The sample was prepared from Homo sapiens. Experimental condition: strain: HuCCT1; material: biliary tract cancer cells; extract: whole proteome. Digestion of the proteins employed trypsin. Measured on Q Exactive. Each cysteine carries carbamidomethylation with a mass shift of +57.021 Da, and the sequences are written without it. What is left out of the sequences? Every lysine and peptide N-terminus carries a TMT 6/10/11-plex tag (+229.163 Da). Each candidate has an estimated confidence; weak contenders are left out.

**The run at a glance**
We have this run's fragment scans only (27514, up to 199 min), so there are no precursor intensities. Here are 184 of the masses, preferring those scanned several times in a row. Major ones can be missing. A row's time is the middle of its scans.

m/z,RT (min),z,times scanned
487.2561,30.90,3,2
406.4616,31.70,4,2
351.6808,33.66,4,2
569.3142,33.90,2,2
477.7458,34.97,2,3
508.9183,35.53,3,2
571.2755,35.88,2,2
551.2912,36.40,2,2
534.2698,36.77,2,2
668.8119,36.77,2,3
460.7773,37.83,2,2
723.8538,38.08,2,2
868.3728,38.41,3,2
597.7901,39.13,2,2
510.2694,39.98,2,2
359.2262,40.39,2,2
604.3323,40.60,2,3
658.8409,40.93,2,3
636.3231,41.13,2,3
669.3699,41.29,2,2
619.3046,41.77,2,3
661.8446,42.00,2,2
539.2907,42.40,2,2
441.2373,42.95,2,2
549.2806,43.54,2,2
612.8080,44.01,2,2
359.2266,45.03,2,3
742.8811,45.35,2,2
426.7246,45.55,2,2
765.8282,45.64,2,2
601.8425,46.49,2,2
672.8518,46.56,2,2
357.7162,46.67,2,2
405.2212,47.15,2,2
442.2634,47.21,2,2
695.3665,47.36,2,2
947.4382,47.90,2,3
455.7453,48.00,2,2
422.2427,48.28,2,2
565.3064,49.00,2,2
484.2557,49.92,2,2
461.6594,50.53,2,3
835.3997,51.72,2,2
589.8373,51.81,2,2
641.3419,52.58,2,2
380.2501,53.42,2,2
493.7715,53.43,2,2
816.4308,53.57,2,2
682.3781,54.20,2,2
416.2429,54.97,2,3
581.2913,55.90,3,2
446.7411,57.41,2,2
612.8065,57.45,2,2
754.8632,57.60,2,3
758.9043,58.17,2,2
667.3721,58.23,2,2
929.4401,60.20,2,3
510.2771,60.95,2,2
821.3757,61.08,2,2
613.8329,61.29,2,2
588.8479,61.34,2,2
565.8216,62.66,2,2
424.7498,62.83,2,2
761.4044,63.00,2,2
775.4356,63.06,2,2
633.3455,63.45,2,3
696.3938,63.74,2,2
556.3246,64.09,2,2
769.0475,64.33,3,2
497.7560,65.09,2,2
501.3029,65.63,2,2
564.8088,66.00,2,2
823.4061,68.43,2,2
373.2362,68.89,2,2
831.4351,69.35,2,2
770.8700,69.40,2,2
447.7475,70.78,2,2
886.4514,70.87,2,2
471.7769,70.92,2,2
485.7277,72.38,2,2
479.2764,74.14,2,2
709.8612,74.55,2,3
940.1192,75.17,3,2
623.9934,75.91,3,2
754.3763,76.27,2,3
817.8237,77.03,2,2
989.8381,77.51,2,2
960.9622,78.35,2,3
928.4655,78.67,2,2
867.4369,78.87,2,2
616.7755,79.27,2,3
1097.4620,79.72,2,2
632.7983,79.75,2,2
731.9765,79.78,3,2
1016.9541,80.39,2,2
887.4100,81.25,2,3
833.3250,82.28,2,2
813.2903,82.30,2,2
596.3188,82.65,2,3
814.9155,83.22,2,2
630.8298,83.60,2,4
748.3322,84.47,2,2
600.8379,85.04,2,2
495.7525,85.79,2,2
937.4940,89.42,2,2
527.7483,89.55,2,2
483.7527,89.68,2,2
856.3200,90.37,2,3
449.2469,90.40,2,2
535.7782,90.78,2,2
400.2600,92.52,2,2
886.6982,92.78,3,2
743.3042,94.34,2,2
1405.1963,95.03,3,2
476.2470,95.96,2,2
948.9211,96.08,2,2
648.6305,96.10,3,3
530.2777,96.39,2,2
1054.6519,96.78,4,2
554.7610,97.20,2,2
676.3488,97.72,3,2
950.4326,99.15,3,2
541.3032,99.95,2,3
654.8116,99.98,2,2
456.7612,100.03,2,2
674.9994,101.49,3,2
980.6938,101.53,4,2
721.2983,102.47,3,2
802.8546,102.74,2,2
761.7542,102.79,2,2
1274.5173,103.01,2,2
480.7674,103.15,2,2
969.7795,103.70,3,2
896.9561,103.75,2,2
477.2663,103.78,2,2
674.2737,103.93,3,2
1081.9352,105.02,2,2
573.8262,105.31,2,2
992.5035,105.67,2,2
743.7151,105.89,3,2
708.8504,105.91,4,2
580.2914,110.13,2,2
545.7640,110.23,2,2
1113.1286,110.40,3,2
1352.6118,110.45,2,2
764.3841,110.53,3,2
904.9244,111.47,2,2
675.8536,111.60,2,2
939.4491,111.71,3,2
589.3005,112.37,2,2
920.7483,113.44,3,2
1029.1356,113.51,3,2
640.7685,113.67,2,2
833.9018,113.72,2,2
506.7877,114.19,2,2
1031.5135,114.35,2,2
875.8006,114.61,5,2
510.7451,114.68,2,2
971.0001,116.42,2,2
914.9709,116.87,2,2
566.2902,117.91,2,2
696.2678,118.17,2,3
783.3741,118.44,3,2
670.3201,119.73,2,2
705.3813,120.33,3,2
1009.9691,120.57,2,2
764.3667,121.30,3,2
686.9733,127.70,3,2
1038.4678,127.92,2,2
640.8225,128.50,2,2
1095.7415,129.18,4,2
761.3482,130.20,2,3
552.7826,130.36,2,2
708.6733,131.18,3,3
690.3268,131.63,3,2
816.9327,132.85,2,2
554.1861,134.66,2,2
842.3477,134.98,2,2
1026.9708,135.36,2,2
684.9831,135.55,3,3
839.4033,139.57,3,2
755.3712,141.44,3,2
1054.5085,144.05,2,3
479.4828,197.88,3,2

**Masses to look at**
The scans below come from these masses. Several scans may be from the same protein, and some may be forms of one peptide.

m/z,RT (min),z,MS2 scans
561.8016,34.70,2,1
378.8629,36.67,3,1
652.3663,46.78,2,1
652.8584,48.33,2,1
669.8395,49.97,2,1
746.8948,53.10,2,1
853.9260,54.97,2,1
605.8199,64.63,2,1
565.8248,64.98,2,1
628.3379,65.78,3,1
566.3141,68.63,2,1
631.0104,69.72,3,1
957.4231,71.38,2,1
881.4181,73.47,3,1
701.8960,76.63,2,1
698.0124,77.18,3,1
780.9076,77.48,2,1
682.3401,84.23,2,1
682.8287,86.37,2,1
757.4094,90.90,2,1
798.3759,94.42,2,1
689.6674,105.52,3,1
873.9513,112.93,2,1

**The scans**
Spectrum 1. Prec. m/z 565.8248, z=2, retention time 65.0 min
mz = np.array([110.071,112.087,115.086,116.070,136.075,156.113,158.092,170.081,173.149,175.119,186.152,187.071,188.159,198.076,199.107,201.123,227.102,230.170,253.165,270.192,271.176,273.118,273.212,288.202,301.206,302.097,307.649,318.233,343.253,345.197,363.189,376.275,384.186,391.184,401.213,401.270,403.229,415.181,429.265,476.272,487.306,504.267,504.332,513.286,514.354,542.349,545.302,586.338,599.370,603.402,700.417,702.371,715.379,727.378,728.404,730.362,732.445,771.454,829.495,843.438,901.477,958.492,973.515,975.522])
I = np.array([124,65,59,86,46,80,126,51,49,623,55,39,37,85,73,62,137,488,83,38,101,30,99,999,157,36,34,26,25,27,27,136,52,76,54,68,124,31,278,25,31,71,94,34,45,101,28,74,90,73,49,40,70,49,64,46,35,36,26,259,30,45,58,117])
Ions assigned: {"y1": 175.119, "y2": 288.202, "y3": 403.229, "y6": 702.371, "b1": 301.206, "b2": 429.265, "b3": 542.349, "b4": 599.370, "b6": 843.438, "y1-NH3": 158.092, "y2-H2O": 270.192, "y2-NH3": 271.176, "a1": 273.212, "a2": 401.270, "a3": 514.354, "int GE": 187.071, "int GED": 302.097, "int LGED": 415.181, "imm R-NH3": 112.087, "whole tag": 230.170}
Peptide call: AQLGEDIR
Posterior probability: 0.99
Source protein: Protein TFG (TFG, Q92734)

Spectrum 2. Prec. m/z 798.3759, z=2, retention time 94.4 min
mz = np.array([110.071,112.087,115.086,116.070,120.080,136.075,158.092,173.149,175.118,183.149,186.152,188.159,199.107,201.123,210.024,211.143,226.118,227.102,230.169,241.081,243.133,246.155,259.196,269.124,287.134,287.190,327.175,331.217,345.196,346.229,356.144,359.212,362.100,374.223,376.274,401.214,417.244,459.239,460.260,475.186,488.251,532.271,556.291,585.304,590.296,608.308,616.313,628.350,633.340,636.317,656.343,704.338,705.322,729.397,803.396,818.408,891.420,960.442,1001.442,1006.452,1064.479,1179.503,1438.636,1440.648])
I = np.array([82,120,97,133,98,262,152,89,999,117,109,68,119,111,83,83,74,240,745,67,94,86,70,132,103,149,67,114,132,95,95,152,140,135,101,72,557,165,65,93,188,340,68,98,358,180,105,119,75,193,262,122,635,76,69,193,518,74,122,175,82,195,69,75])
Ions assigned: {"y1": 175.118, "y3": 417.244, "y4": 532.271, "y7": 891.420, "y8": 1006.452, "b1": 287.190, "b2": 374.223, "b4": 590.296, "b5": 705.322, "b6": 818.408, "b8": 1064.479, "b9": 1179.503, "y1-NH3": 158.092, "y2-NH3": 287.134, "a1": 259.196, "a2": 346.229, "int IE": 243.133, "int MDD": 362.100, "int DN[Deamidated]LM": 475.186, "imm R-NH3": 112.087, "whole tag": 230.169}
Peptide call: GSTDN[Deamidated]LMDDIER
Posterior probability: 0.99
Source protein: T-complex protein 1 subunit theta (CCT8, P50990)

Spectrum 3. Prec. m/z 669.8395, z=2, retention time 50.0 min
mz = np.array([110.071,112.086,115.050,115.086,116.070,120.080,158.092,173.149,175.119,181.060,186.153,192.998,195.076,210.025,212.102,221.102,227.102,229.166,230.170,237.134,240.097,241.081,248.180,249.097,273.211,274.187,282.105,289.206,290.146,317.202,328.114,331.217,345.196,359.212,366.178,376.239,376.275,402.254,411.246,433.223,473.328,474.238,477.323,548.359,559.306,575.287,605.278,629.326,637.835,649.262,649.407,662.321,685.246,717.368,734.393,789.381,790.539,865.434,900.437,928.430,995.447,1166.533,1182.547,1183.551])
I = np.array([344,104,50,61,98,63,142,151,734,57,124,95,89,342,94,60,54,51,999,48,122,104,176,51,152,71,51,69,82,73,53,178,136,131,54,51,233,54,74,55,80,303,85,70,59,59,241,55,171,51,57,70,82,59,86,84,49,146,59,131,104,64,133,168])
Ions assigned: {"y1": 175.119, "y2": 274.187, "y3": 411.246, "y6": 734.393, "y7": 865.434, "y7++": 433.223, "b1": 359.212, "b2": 474.238, "b3": 605.278, "b6": 928.430, "y1-NH3": 158.092, "y6-NH3": 717.368, "a1": 331.217, "a6": 900.437, "int EHV": 366.178, "imm H": 110.071, "imm R-NH3": 112.086, "whole tag": 230.170}
Peptide call: EDMPPEHVR
Posterior probability: 0.98
Source protein: Pre-mRNA-processing-splicing factor 8 (PRPF8, Q6P2Q9)

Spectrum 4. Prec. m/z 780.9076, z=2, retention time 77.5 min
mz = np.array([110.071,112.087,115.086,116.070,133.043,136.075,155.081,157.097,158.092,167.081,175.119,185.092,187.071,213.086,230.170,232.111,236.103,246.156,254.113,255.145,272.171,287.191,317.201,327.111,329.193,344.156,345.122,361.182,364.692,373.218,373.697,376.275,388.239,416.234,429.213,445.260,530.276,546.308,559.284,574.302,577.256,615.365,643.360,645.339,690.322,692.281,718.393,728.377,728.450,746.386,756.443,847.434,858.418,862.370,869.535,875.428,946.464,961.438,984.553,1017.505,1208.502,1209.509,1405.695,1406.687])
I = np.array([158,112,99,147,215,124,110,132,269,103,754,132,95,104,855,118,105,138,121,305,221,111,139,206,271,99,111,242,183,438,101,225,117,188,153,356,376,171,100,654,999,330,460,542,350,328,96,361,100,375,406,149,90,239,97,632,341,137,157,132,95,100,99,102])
Ions assigned: {"y1": 175.119, "y3": 361.182, "y5": 577.256, "y6": 692.281, "b1": 287.191, "b2": 416.234, "b4": 530.276, "b5": 643.360, "b6": 756.443, "b7": 869.535, "b8": 984.553, "y1-NH3": 158.092, "y3-NH3": 344.156, "a2": 388.239, "a3": 445.260, "a5": 615.365, "a6": 728.450, "imm R-NH3": 112.087, "whole tag": 230.170}
Peptide call: GEGGILIN[Deamidated]SQ[Deamidated]GER
Posterior probability: 0.99
Source protein: Succinate dehydrogenase [ubiquinone] flavoprotein subunit, mitochondrial (SDHA, P31040)

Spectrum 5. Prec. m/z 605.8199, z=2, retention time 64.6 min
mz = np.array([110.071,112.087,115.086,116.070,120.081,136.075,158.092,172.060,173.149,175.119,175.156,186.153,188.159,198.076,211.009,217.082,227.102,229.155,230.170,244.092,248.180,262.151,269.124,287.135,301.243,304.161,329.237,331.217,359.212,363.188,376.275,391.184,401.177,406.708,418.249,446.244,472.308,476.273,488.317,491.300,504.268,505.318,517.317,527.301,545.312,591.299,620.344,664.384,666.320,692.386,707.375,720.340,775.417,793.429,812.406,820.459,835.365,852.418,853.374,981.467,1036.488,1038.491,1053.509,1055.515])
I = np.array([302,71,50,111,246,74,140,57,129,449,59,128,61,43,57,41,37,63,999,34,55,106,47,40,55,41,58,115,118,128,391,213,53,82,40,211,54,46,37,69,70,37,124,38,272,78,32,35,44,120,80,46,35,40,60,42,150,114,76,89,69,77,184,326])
Ions assigned: {"y1": 175.119, "y2": 304.161, "y5": 666.320, "y7": 852.418, "b1": 359.212, "b2": 446.244, "b3": 545.312, "b4": 692.386, "b5": 793.429, "y1-NH3": 158.092, "y2-NH3": 287.135, "y3-NH3": 401.177, "b3-H2O": 527.301, "b5-H2O": 775.417, "a1": 331.217, "a2": 418.249, "a3": 517.317, "a4": 664.384, "imm R-NH3": 112.087, "imm F": 120.081, "whole tag": 230.170}
Peptide call: ESVFTNER
Posterior probability: 0.99
Source protein: 18S rRNA (guanine-N(7))-methyltransferase (BUD23, O43709)

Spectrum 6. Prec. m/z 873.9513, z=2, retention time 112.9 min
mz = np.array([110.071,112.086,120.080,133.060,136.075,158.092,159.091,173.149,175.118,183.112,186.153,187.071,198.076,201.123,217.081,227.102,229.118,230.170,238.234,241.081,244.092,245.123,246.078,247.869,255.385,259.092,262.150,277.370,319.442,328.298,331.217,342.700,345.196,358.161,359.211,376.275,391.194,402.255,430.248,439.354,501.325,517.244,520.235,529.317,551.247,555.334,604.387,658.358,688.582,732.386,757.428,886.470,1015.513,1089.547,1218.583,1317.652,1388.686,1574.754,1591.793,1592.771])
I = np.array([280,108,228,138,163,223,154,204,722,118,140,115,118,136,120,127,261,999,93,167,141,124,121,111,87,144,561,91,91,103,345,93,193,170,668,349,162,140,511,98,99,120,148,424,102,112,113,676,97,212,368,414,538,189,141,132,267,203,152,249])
Ions assigned: {"y1": 175.118, "y2": 262.150, "y3": 391.194, "y4": 520.235, "y6": 732.386, "y9": 1089.547, "y10": 1218.583, "y11": 1317.652, "y12": 1388.686, "b1": 359.211, "b2": 430.248, "b3": 529.317, "b4": 658.358, "b5": 757.428, "b6": 886.470, "b7": 1015.513, "y1-NH3": 158.092, "y2-NH3": 245.123, "a1": 331.217, "a2": 402.255, "a3": 501.325, "int VE-CO": 201.123, "int ES": 217.081, "int VE": 229.118, "int EE-H2O": 241.081, "int EE": 259.092, "int EVE": 358.161, "imm R-NH3": 112.086, "whole tag": 230.170}
Peptide call: EAVEVEEVIEESR
Posterior probability: 0.99
Source protein: Caveolae-associated protein 1 (CAVIN1, Q6NZI2)

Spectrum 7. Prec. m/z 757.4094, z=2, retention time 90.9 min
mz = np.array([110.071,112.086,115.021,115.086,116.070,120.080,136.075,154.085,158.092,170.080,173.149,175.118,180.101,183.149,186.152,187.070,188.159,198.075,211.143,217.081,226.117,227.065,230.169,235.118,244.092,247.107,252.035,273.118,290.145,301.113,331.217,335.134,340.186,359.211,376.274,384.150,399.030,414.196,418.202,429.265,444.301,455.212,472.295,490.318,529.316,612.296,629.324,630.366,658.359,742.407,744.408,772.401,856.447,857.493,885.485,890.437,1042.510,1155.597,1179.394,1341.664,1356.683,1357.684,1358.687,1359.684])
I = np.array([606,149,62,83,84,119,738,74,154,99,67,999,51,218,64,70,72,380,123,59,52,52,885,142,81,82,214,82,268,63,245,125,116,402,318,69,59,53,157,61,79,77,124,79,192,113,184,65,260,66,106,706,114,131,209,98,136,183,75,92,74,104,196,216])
Ions assigned: {"y1": 175.118, "y2": 290.145, "y5": 629.324, "y6": 742.407, "y7": 856.447, "y9": 1042.510, "y10": 1155.597, "b1": 359.211, "b2": 472.295, "b3": 529.316, "b4": 658.359, "b5": 772.401, "b6": 885.485, "y1-NH3": 158.092, "y2-NH3": 273.118, "y5-NH3": 612.296, "a1": 331.217, "a2": 444.301, "a4": 630.366, "a5": 744.408, "a6": 857.493, "int GEN": 301.113, "int PIE": 340.186, "int LGEN": 414.196, "int PIED": 455.212, "imm R-NH3": 112.086, "whole tag": 230.169}
Peptide call: ELGENLPIEDR
Posterior probability: 0.99
Source protein: Serine/threonine-protein phosphatase 2A 65 kDa regulatory subunit A beta isoform (PPP2R1B, P30154)

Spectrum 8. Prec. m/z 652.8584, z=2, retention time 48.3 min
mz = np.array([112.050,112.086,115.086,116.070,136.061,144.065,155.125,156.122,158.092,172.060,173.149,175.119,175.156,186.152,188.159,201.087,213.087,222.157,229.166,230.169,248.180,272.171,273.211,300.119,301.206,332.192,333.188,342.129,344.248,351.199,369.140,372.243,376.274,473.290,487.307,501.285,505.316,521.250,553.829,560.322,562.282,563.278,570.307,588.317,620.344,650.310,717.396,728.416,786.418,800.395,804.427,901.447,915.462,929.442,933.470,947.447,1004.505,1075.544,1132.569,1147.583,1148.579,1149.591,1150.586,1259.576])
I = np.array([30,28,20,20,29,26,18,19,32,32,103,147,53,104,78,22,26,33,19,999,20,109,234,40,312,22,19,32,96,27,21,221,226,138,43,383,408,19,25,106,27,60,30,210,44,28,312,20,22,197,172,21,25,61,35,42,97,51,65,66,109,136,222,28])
Ions assigned: {"y1": 376.274, "y2": 505.316, "y3": 620.344, "y4": 717.396, "y5": 804.427, "y6": 933.470, "y7": 1004.505, "b1": 301.206, "b2": 372.243, "b3": 501.285, "b4": 588.317, "b6": 800.395, "b7": 929.442, "y2-H2O": 487.307, "y5-H2O": 786.418, "y6-H2O": 915.462, "b4-H2O": 570.307, "a1": 273.211, "a2": 344.248, "a3": 473.290, "a4": 560.322, "a7": 901.447, "int AE": 201.087, "int PD": 213.087, "int SPD": 300.119, "int PDQ[Deamidated]": 342.129, "whole tag": 230.169}
Peptide call: AAESPDQ[Deamidated]K
Posterior probability: 0.99
Source protein: Monocarboxylate transporter 1 (SLC16A1, P53985)

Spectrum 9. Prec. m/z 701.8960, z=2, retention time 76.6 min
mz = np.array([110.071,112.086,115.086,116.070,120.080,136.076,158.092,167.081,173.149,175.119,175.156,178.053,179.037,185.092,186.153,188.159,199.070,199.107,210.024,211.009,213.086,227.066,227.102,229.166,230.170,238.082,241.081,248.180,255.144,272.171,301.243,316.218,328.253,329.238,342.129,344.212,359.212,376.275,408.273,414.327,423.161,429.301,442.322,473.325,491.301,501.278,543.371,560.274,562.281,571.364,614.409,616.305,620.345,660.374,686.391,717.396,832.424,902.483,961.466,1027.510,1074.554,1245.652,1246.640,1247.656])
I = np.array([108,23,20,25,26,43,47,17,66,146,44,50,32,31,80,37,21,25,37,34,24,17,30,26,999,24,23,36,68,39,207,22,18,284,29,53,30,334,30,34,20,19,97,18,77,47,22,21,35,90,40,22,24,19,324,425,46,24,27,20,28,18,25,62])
Ions assigned: {"y1": 376.275, "y2": 491.301, "y3": 620.345, "y4": 717.396, "y5": 832.424, "y6": 961.466, "y7": 1074.554, "b1": 329.238, "b2": 442.322, "b3": 571.364, "b4": 686.391, "b7": 1027.510, "a1": 301.243, "a2": 414.327, "a3": 543.371, "int DP-CO": 185.092, "int PE-CO": 199.107, "int DP": 213.086, "int PE": 227.102, "int EDP": 342.129, "whole tag": 230.170}
Peptide call: VIEDPEDK
Posterior probability: 0.99
Source protein: tRNA (guanine(37)-N(1))-methyltransferase (TRMT5, Q32P41)

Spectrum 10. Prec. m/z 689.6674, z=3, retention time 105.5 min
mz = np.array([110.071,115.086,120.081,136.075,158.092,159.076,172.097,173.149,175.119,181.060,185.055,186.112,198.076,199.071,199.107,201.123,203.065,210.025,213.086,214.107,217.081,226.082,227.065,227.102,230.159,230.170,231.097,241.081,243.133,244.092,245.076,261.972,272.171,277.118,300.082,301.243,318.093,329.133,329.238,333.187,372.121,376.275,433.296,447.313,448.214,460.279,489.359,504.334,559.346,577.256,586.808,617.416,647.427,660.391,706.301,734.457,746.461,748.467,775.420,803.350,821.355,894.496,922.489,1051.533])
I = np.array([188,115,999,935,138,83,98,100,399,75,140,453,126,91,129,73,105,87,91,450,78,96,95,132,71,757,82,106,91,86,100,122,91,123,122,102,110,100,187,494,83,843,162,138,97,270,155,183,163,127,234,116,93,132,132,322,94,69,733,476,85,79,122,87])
Ions assigned: {"y1": 175.119, "y3": 333.187, "y4": 448.214, "y5": 577.256, "y6": 706.301, "y7": 803.350, "b1": 329.238, "b2": 460.279, "b3": 559.346, "b4": 660.391, "b5": 775.420, "b6": 922.489, "b7": 1051.533, "y1-NH3": 158.092, "a1": 301.243, "a6": 894.496, "imm F": 120.081, "whole tag": 230.170}
Peptide call: VMVTDFENVPEEDGTR
Posterior probability: 0.99
Source protein: Proprotein convertase subtilisin/kexin type 9 (PCSK9, Q8NBP7)

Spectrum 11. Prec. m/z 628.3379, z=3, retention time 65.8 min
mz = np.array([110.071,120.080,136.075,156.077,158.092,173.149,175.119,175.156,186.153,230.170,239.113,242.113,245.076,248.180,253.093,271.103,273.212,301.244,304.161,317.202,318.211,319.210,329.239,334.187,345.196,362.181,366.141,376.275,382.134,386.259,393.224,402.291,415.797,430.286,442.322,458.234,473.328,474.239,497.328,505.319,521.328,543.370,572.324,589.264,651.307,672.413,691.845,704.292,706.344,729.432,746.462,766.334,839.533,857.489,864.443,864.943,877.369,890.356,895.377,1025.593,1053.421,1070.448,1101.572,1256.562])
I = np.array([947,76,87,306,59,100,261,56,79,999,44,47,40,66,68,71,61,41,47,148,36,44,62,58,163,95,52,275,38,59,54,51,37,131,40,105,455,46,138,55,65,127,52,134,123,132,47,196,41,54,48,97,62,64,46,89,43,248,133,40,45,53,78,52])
Ions assigned: {"y1": 376.275, "y2": 473.328, "y3++": 415.797, "y4++": 497.328, "b1": 345.196, "b2": 474.239, "b3": 589.264, "b4": 704.292, "b6": 890.356, "b7": 1053.421, "a1": 317.202, "imm Y": 136.075, "whole tag": 230.170}
Peptide call: DEDDADYKPK
Posterior probability: 0.99
Source protein: DNA topoisomerase 1 (TOP1, P11387)

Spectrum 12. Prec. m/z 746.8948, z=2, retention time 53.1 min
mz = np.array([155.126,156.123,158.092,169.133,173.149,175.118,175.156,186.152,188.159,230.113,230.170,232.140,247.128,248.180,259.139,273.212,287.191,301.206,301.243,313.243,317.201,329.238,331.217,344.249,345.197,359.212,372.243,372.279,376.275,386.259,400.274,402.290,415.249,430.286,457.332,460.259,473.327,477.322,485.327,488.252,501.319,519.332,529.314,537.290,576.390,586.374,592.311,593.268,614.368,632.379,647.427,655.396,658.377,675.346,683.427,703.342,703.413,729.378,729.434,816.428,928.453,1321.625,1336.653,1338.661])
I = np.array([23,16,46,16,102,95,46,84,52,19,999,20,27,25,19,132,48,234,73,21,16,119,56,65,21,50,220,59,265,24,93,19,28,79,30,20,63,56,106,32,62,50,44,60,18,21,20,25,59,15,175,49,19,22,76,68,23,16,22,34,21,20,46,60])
Ions assigned: {"y1": 175.118, "b1": 359.212, "b2": 488.252, "b4": 703.342, "b5": 816.428, "y1-NH3": 158.092, "y2-NH3": 259.139, "a1": 331.217, "a2": 460.259, "a4": 675.346, "whole tag": 230.170}
Peptide call: EQ[Deamidated]SQLTATQTR
Posterior probability: 0.50
Also possible: EQSQ[Deamidated]LTATQTR (0.10); something else (0.40)
Source protein: Pre-mRNA-processing-splicing factor 8 (PRPF8, Q6P2Q9), if the peptide is right

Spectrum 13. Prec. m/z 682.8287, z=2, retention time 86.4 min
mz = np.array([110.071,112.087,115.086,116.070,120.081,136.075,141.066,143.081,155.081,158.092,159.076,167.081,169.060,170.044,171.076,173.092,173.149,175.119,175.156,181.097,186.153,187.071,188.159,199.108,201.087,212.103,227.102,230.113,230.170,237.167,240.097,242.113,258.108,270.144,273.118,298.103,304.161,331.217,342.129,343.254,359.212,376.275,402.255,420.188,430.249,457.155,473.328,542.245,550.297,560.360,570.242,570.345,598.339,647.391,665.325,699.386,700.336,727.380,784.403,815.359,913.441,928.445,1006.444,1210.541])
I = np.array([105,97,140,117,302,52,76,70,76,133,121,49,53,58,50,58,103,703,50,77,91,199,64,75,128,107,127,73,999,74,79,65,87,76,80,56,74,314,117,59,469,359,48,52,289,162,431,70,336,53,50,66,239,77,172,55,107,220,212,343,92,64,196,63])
Ions assigned: {"y1": 175.119, "y4": 550.297, "y5": 665.325, "y8": 1006.444, "b1": 359.212, "b4": 700.336, "b5": 815.359, "b6": 928.445, "y1-NH3": 158.092, "y2-NH3": 273.118, "y3-NH3": 420.188, "a1": 331.217, "int PED": 342.129, "int PEDD": 457.155, "int PEDDL": 570.242, "imm R-NH3": 112.087, "imm F": 120.081, "whole tag": 230.170}
Peptide call: Q[Deamidated]PEDDLFDR
Posterior probability: 0.99
Source protein: DNA topoisomerase 1 (TOP1, P11387)

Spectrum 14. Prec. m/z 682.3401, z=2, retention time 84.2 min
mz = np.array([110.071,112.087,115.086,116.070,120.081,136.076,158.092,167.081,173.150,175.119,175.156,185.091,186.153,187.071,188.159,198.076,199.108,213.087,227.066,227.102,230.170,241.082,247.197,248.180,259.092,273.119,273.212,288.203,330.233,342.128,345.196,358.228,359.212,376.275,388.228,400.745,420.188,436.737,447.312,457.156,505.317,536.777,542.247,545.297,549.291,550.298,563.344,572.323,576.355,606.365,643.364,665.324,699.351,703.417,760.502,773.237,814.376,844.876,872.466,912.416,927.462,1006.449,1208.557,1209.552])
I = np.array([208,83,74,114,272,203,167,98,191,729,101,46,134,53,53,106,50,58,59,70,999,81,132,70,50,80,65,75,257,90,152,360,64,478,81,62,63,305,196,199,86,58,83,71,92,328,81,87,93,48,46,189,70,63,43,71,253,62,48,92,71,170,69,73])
Against scan 13, the neutral mass is about 0.98 Da lighter. Recurring here: scan 13's y1, y4, y5 and y8. Shifted by that mass: that scan's b1 to 358.228, b4 to 699.351, b5 to 814.376, b6 to 927.462.
Ions assigned: {"y1": 175.119, "y4": 550.298, "y5": 665.324, "y8": 1006.449, "b1": 358.228, "b4": 699.351, "b5": 814.376, "b6": 927.462, "y1-NH3": 158.092, "y2-NH3": 273.119, "y3-NH3": 420.188, "a1": 330.233, "int PED": 342.128, "int PEDD": 457.156, "imm R-NH3": 112.087, "imm F": 120.081, "whole tag": 230.170}
Peptide call: QPEDDLFDR
Posterior probability: 0.99
Source protein: DNA topoisomerase 1 (TOP1, P11387)

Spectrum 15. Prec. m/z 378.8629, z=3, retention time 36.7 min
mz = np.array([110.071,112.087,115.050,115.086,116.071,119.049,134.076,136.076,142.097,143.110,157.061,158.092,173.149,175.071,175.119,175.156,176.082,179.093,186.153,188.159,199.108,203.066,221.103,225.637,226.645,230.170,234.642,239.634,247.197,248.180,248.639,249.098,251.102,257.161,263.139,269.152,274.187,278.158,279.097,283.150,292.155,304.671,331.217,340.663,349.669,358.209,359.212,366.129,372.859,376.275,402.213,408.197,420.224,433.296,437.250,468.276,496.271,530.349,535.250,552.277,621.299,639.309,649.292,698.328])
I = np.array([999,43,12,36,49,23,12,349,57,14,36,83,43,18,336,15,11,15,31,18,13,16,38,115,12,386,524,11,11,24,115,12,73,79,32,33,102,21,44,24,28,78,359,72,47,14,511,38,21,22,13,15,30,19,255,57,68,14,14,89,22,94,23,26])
Ions assigned: {"y1": 175.119, "y2": 274.187, "y3": 437.250, "y4": 552.277, "y5": 639.309, "b1": 359.212, "b2": 496.271, "b2++": 248.639, "b3++": 292.155, "b4": 698.328, "b4++": 349.669, "y1-NH3": 158.092, "y2-NH3": 257.161, "y3-NH3": 420.224, "y4-NH3": 535.250, "y5-H2O": 621.299, "b2-H2O++": 239.634, "b3-H2O++": 283.150, "b4-H2O++": 340.663, "a1": 331.217, "a2": 468.276, "p-H2O+++": 372.859, "int SD-CO": 175.071, "int SD": 203.066, "int DY-CO": 251.102, "int YV": 263.139, "int DY": 279.097, "int SDY": 366.129, "imm H": 110.071, "imm R-NH3": 112.087, "imm Y": 136.076, "whole tag": 230.170}
Peptide call: EHSDYVR
Posterior probability: 0.99
Source protein: U3 small nucleolar RNA-associated protein 15 homolog (UTP15, Q8TED0)

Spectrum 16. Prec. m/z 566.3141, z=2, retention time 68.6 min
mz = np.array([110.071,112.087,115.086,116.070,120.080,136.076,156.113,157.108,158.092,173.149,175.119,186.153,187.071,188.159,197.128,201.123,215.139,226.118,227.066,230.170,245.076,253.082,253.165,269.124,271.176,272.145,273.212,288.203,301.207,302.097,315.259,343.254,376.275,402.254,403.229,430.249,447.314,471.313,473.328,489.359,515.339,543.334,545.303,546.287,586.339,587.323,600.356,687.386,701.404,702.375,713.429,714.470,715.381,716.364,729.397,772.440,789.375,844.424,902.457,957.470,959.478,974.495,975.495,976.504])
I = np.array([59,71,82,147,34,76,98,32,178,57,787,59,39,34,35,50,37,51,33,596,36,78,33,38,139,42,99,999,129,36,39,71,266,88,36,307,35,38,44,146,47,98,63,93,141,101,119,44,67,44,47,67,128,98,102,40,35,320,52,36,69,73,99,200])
Against scan 1, this peptide measures about 0.98 Da heavier. Shared peaks include scan 1's b1, y1, y2, y3 and y6. Shifted by that mass: scan 1's b2 to 430.249, b3 to 543.334, b4 to 600.356, b6 to 844.424.
Ions assigned: {"y1": 175.119, "y2": 288.203, "y3": 403.229, "y6": 702.375, "b1": 301.207, "b2": 430.249, "b3": 543.334, "b4": 600.356, "b5": 729.397, "b6": 844.424, "y1-H2O": 157.108, "y1-NH3": 158.092, "y2-NH3": 271.176, "a1": 273.212, "a2": 402.254, "a3": 515.339, "a5": 701.404, "int GE": 187.071, "int ED-H2O": 227.066, "int ED": 245.076, "int GED": 302.097, "imm R-NH3": 112.087, "whole tag": 230.170}
Peptide call: AQ[Deamidated]LGEDIR
Posterior probability: 0.99
Source protein: Protein TFG (TFG, Q92734)

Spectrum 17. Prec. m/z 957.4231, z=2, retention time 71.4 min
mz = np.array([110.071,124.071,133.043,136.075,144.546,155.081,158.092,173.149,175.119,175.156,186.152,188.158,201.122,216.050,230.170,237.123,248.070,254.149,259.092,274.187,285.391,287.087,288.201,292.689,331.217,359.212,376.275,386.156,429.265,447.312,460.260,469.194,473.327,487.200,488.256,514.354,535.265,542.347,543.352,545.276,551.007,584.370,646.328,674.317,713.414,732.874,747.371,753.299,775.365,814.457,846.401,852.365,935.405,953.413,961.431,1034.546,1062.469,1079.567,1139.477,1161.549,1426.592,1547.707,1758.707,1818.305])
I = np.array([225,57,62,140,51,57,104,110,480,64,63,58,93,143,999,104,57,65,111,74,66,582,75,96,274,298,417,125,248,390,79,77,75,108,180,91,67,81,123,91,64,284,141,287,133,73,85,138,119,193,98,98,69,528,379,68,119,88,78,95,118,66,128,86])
Ions assigned: -
Peptide call: no peptide assigned

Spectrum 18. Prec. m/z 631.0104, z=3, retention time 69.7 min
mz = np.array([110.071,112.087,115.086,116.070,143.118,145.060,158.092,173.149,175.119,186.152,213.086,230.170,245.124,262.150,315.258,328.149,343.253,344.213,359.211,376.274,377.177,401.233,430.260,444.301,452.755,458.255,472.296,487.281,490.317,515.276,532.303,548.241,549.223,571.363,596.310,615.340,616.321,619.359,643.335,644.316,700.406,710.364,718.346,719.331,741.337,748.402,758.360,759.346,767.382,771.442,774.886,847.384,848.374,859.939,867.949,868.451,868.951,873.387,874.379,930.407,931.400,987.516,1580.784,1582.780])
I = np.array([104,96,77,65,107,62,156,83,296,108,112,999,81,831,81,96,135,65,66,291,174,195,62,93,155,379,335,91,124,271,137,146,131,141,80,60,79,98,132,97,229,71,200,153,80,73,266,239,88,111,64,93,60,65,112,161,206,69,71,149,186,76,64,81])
Ions assigned: {"y1": 376.274, "y2": 490.317, "y3": 619.359, "y4": 748.402, "y5++": 452.755, "y8++": 596.310, "y10++": 710.364, "y11++": 774.886, "b1": 343.253, "b2": 472.296, "b3": 571.363, "b4": 700.406, "b5": 771.442, "b7": 987.516, "a1": 315.258, "a2": 444.301, "imm R-NH3": 112.087, "whole tag": 230.170}
Peptide call: LEVQ[Deamidated]ATDREENK
Posterior probability: 0.99
Source protein: DNA topoisomerase 1 (TOP1, P11387)

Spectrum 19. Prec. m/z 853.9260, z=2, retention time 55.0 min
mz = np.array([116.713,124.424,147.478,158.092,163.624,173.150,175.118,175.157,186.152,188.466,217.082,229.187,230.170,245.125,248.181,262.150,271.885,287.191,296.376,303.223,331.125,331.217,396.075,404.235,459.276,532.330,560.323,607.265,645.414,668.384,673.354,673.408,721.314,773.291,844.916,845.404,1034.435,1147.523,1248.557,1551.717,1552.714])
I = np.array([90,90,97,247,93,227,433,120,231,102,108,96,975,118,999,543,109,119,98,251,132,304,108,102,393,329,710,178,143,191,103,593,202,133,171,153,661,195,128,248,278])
Ions assigned: {"y1": 175.118, "y2": 262.150, "y5": 607.265, "y6": 721.314, "y9": 1034.435, "y10": 1147.523, "y11": 1248.557, "b1": 331.217, "b2": 459.276, "b3": 560.323, "b4": 673.408, "y1-NH3": 158.092, "y2-NH3": 245.125, "a1": 303.223, "a3": 532.330, "a4": 645.414, "p-H2O++": 844.916, "p-NH3++": 845.404, "int SE": 217.082, "int SEN": 331.125, "whole tag": 230.170}
Peptide call: TQTLPSENSEESR
Posterior probability: 0.99
Source protein: Ribosomal oxygenase 1 (RIOX1, Q9H6W3)

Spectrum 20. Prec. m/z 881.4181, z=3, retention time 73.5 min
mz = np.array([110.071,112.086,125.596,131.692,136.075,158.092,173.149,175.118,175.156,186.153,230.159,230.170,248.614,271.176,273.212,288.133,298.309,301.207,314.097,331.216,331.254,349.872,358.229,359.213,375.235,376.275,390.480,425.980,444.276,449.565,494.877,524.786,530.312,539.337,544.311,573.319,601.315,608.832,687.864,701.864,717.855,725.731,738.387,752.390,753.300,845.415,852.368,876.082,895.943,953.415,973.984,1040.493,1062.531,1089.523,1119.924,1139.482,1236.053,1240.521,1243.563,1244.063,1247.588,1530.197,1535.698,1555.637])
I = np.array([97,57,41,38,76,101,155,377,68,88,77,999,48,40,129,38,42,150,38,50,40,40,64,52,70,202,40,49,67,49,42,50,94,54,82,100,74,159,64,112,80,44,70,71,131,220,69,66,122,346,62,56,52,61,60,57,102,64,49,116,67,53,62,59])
Ions assigned: -
Peptide call: unassigned

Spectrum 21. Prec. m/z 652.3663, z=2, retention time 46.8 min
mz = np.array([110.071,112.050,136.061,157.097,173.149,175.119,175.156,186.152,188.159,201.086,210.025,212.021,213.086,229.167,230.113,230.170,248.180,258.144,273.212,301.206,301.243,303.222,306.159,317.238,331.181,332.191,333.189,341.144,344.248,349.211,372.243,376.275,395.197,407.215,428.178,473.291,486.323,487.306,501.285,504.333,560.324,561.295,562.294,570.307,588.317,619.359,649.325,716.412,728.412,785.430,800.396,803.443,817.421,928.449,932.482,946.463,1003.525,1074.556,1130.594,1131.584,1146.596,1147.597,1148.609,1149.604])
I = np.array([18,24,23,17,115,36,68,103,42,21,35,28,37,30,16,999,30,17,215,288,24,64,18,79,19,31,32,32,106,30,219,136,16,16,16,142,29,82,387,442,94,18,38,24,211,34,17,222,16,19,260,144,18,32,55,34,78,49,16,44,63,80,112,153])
Against scan 8, this peptide measures about 0.98 Da lighter. Shared peaks include scan 8's b1, b2, b3, b4, b6 and y1. Shifted by that mass: that scan's b7 to 928.449, y2 to 504.333, y3 to 619.359, y4 to 716.412, y5 to 803.443.
Ions assigned: {"y1": 376.275, "y2": 504.333, "y3": 619.359, "y4": 716.412, "y5": 803.443, "y6": 932.482, "y7": 1003.525, "b1": 301.206, "b2": 372.243, "b3": 501.285, "b4": 588.317, "b6": 800.396, "b7": 928.449, "y2-H2O": 486.323, "y2-NH3": 487.306, "y5-H2O": 785.430, "b4-H2O": 570.307, "a1": 273.212, "a2": 344.248, "a3": 473.291, "a4": 560.324, "int AE": 201.086, "int PD": 213.086, "int PDQ": 341.144, "int SPDQ": 428.178, "whole tag": 230.170}
Peptide call: AAESPDQK
Posterior probability: 0.99
Source protein: Monocarboxylate transporter 1 (SLC16A1, P53985)

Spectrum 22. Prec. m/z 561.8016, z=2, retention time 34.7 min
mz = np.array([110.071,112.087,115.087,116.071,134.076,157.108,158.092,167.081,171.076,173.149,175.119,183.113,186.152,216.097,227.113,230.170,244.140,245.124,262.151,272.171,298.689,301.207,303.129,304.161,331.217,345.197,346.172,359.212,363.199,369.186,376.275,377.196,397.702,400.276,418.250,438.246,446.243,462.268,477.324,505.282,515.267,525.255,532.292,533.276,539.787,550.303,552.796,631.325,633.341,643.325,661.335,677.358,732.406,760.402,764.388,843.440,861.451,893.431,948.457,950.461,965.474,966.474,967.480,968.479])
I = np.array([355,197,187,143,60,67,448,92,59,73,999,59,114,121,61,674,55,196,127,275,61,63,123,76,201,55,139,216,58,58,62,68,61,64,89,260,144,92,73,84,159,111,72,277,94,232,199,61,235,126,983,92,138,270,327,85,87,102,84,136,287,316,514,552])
Ions assigned: {"y1": 175.119, "y2": 262.151, "y3": 363.199, "y4": 462.268, "y6": 677.358, "y7": 764.388, "b1": 359.212, "b2": 446.243, "b3": 533.276, "b4": 661.335, "b5": 760.402, "b6": 861.451, "y1-H2O": 157.108, "y1-NH3": 158.092, "y2-H2O": 244.140, "y2-NH3": 245.124, "y3-NH3": 346.172, "b3-H2O": 515.267, "b4-H2O": 643.325, "b6-H2O": 843.440, "a1": 331.217, "a2": 418.250, "a3": 505.282, "a4": 633.341, "a5": 732.406, "p-H2O++": 552.796, "int SQ": 216.097, "int SSQ": 303.129, "imm R-NH3": 112.087, "whole tag": 230.170}
Peptide call: ESSQVTSR
Posterior probability: 0.99
Source protein: Vacuolar protein sorting-associated protein 45 (VPS45, Q9NRW7)

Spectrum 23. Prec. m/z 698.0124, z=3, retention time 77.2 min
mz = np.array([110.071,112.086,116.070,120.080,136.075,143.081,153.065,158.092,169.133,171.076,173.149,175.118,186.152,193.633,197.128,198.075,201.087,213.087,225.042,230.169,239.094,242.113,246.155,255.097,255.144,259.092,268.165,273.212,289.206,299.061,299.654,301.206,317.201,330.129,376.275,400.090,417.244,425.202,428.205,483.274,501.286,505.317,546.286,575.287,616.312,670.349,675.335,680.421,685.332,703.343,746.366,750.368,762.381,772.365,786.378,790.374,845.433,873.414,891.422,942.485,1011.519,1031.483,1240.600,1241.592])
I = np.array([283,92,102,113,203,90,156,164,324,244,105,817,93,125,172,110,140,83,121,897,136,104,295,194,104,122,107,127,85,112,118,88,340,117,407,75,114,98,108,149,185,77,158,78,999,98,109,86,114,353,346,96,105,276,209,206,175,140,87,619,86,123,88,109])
Ions assigned: {"y1": 175.118, "y3": 417.244, "y4": 546.286, "y5": 675.335, "y6": 746.366, "y7": 845.433, "y8": 942.485, "b1": 317.201, "b3": 501.286, "b4": 616.312, "b5": 703.343, "b6": 790.374, "b7": 891.422, "y1-NH3": 158.092, "b3-H2O": 483.274, "b5-H2O": 685.332, "b6-H2O": 772.365, "b7-H2O": 873.414, "b9-H2O": 1031.483, "a1": 289.206, "a6": 762.381, "int PV-CO": 169.133, "int PV": 197.128, "int AE": 201.087, "int EQ[Deamidated]": 259.092, "int PVA": 268.165, "int AEQ[Deamidated]": 330.129, "imm R-NH3": 112.086, "whole tag": 230.169}
Peptide call: SPSDSSTASTPVAEQ[Deamidated]IER
Posterior probability: 0.99
Source protein: Drebrin (DBN1, Q16643)

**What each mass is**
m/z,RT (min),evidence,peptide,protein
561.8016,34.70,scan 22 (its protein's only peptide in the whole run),ESSQVTSR,VPS45 (rests on one peptide)
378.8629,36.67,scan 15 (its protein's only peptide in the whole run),EHSDYVR,UTP15 (rests on one peptide)
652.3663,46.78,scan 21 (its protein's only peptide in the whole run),AAESPDQK,SLC16A1 (rests on one peptide)
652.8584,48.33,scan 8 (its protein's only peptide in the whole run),AAESPDQ[Deamidated]K,SLC16A1 (rests on one peptide)
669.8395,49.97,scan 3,EDMPPEHVR,PRPF8
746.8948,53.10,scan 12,EQ[Deamidated]SQLTATQTR (uncertain),"PRPF8, if the peptide is right"
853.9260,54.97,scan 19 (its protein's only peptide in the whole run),TQTLPSENSEESR,RIOX1 (rests on one peptide)
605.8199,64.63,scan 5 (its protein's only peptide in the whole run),ESVFTNER,BUD23 (rests on one peptide)
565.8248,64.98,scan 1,AQLGEDIR,TFG
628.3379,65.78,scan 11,DEDDADYKPK,TOP1
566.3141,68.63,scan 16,AQ[Deamidated]LGEDIR,TFG
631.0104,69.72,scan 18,LEVQ[Deamidated]ATDREENK,TOP1
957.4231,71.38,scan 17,unassigned,-
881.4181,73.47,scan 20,unassigned,-
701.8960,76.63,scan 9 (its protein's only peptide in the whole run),VIEDPEDK,TRMT5 (rests on one peptide)
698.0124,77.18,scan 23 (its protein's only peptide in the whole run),SPSDSSTASTPVAEQ[Deamidated]IER,DBN1 (rests on one peptide)
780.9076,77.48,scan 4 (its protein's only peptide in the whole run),GEGGILIN[Deamidated]SQ[Deamidated]GER,SDHA (rests on one peptide)
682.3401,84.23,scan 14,QPEDDLFDR,TOP1
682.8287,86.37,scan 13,Q[Deamidated]PEDDLFDR,TOP1
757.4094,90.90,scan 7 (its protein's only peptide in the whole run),ELGENLPIEDR,PPP2R1B (rests on one peptide)
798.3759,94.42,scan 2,GSTDN[Deamidated]LMDDIER,CCT8
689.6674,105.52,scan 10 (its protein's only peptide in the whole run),VMVTDFENVPEEDGTR,PCSK9 (rests on one peptide)
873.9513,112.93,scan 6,EAVEVEEVIEESR,CAVIN1

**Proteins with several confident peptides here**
- Scans 11, 13, 14 and 18: 3 peptides of DNA topoisomerase 1 (TOP1, P11387). These scans cover residues 141-150, 559-567 and 701-712 of its 765 residues.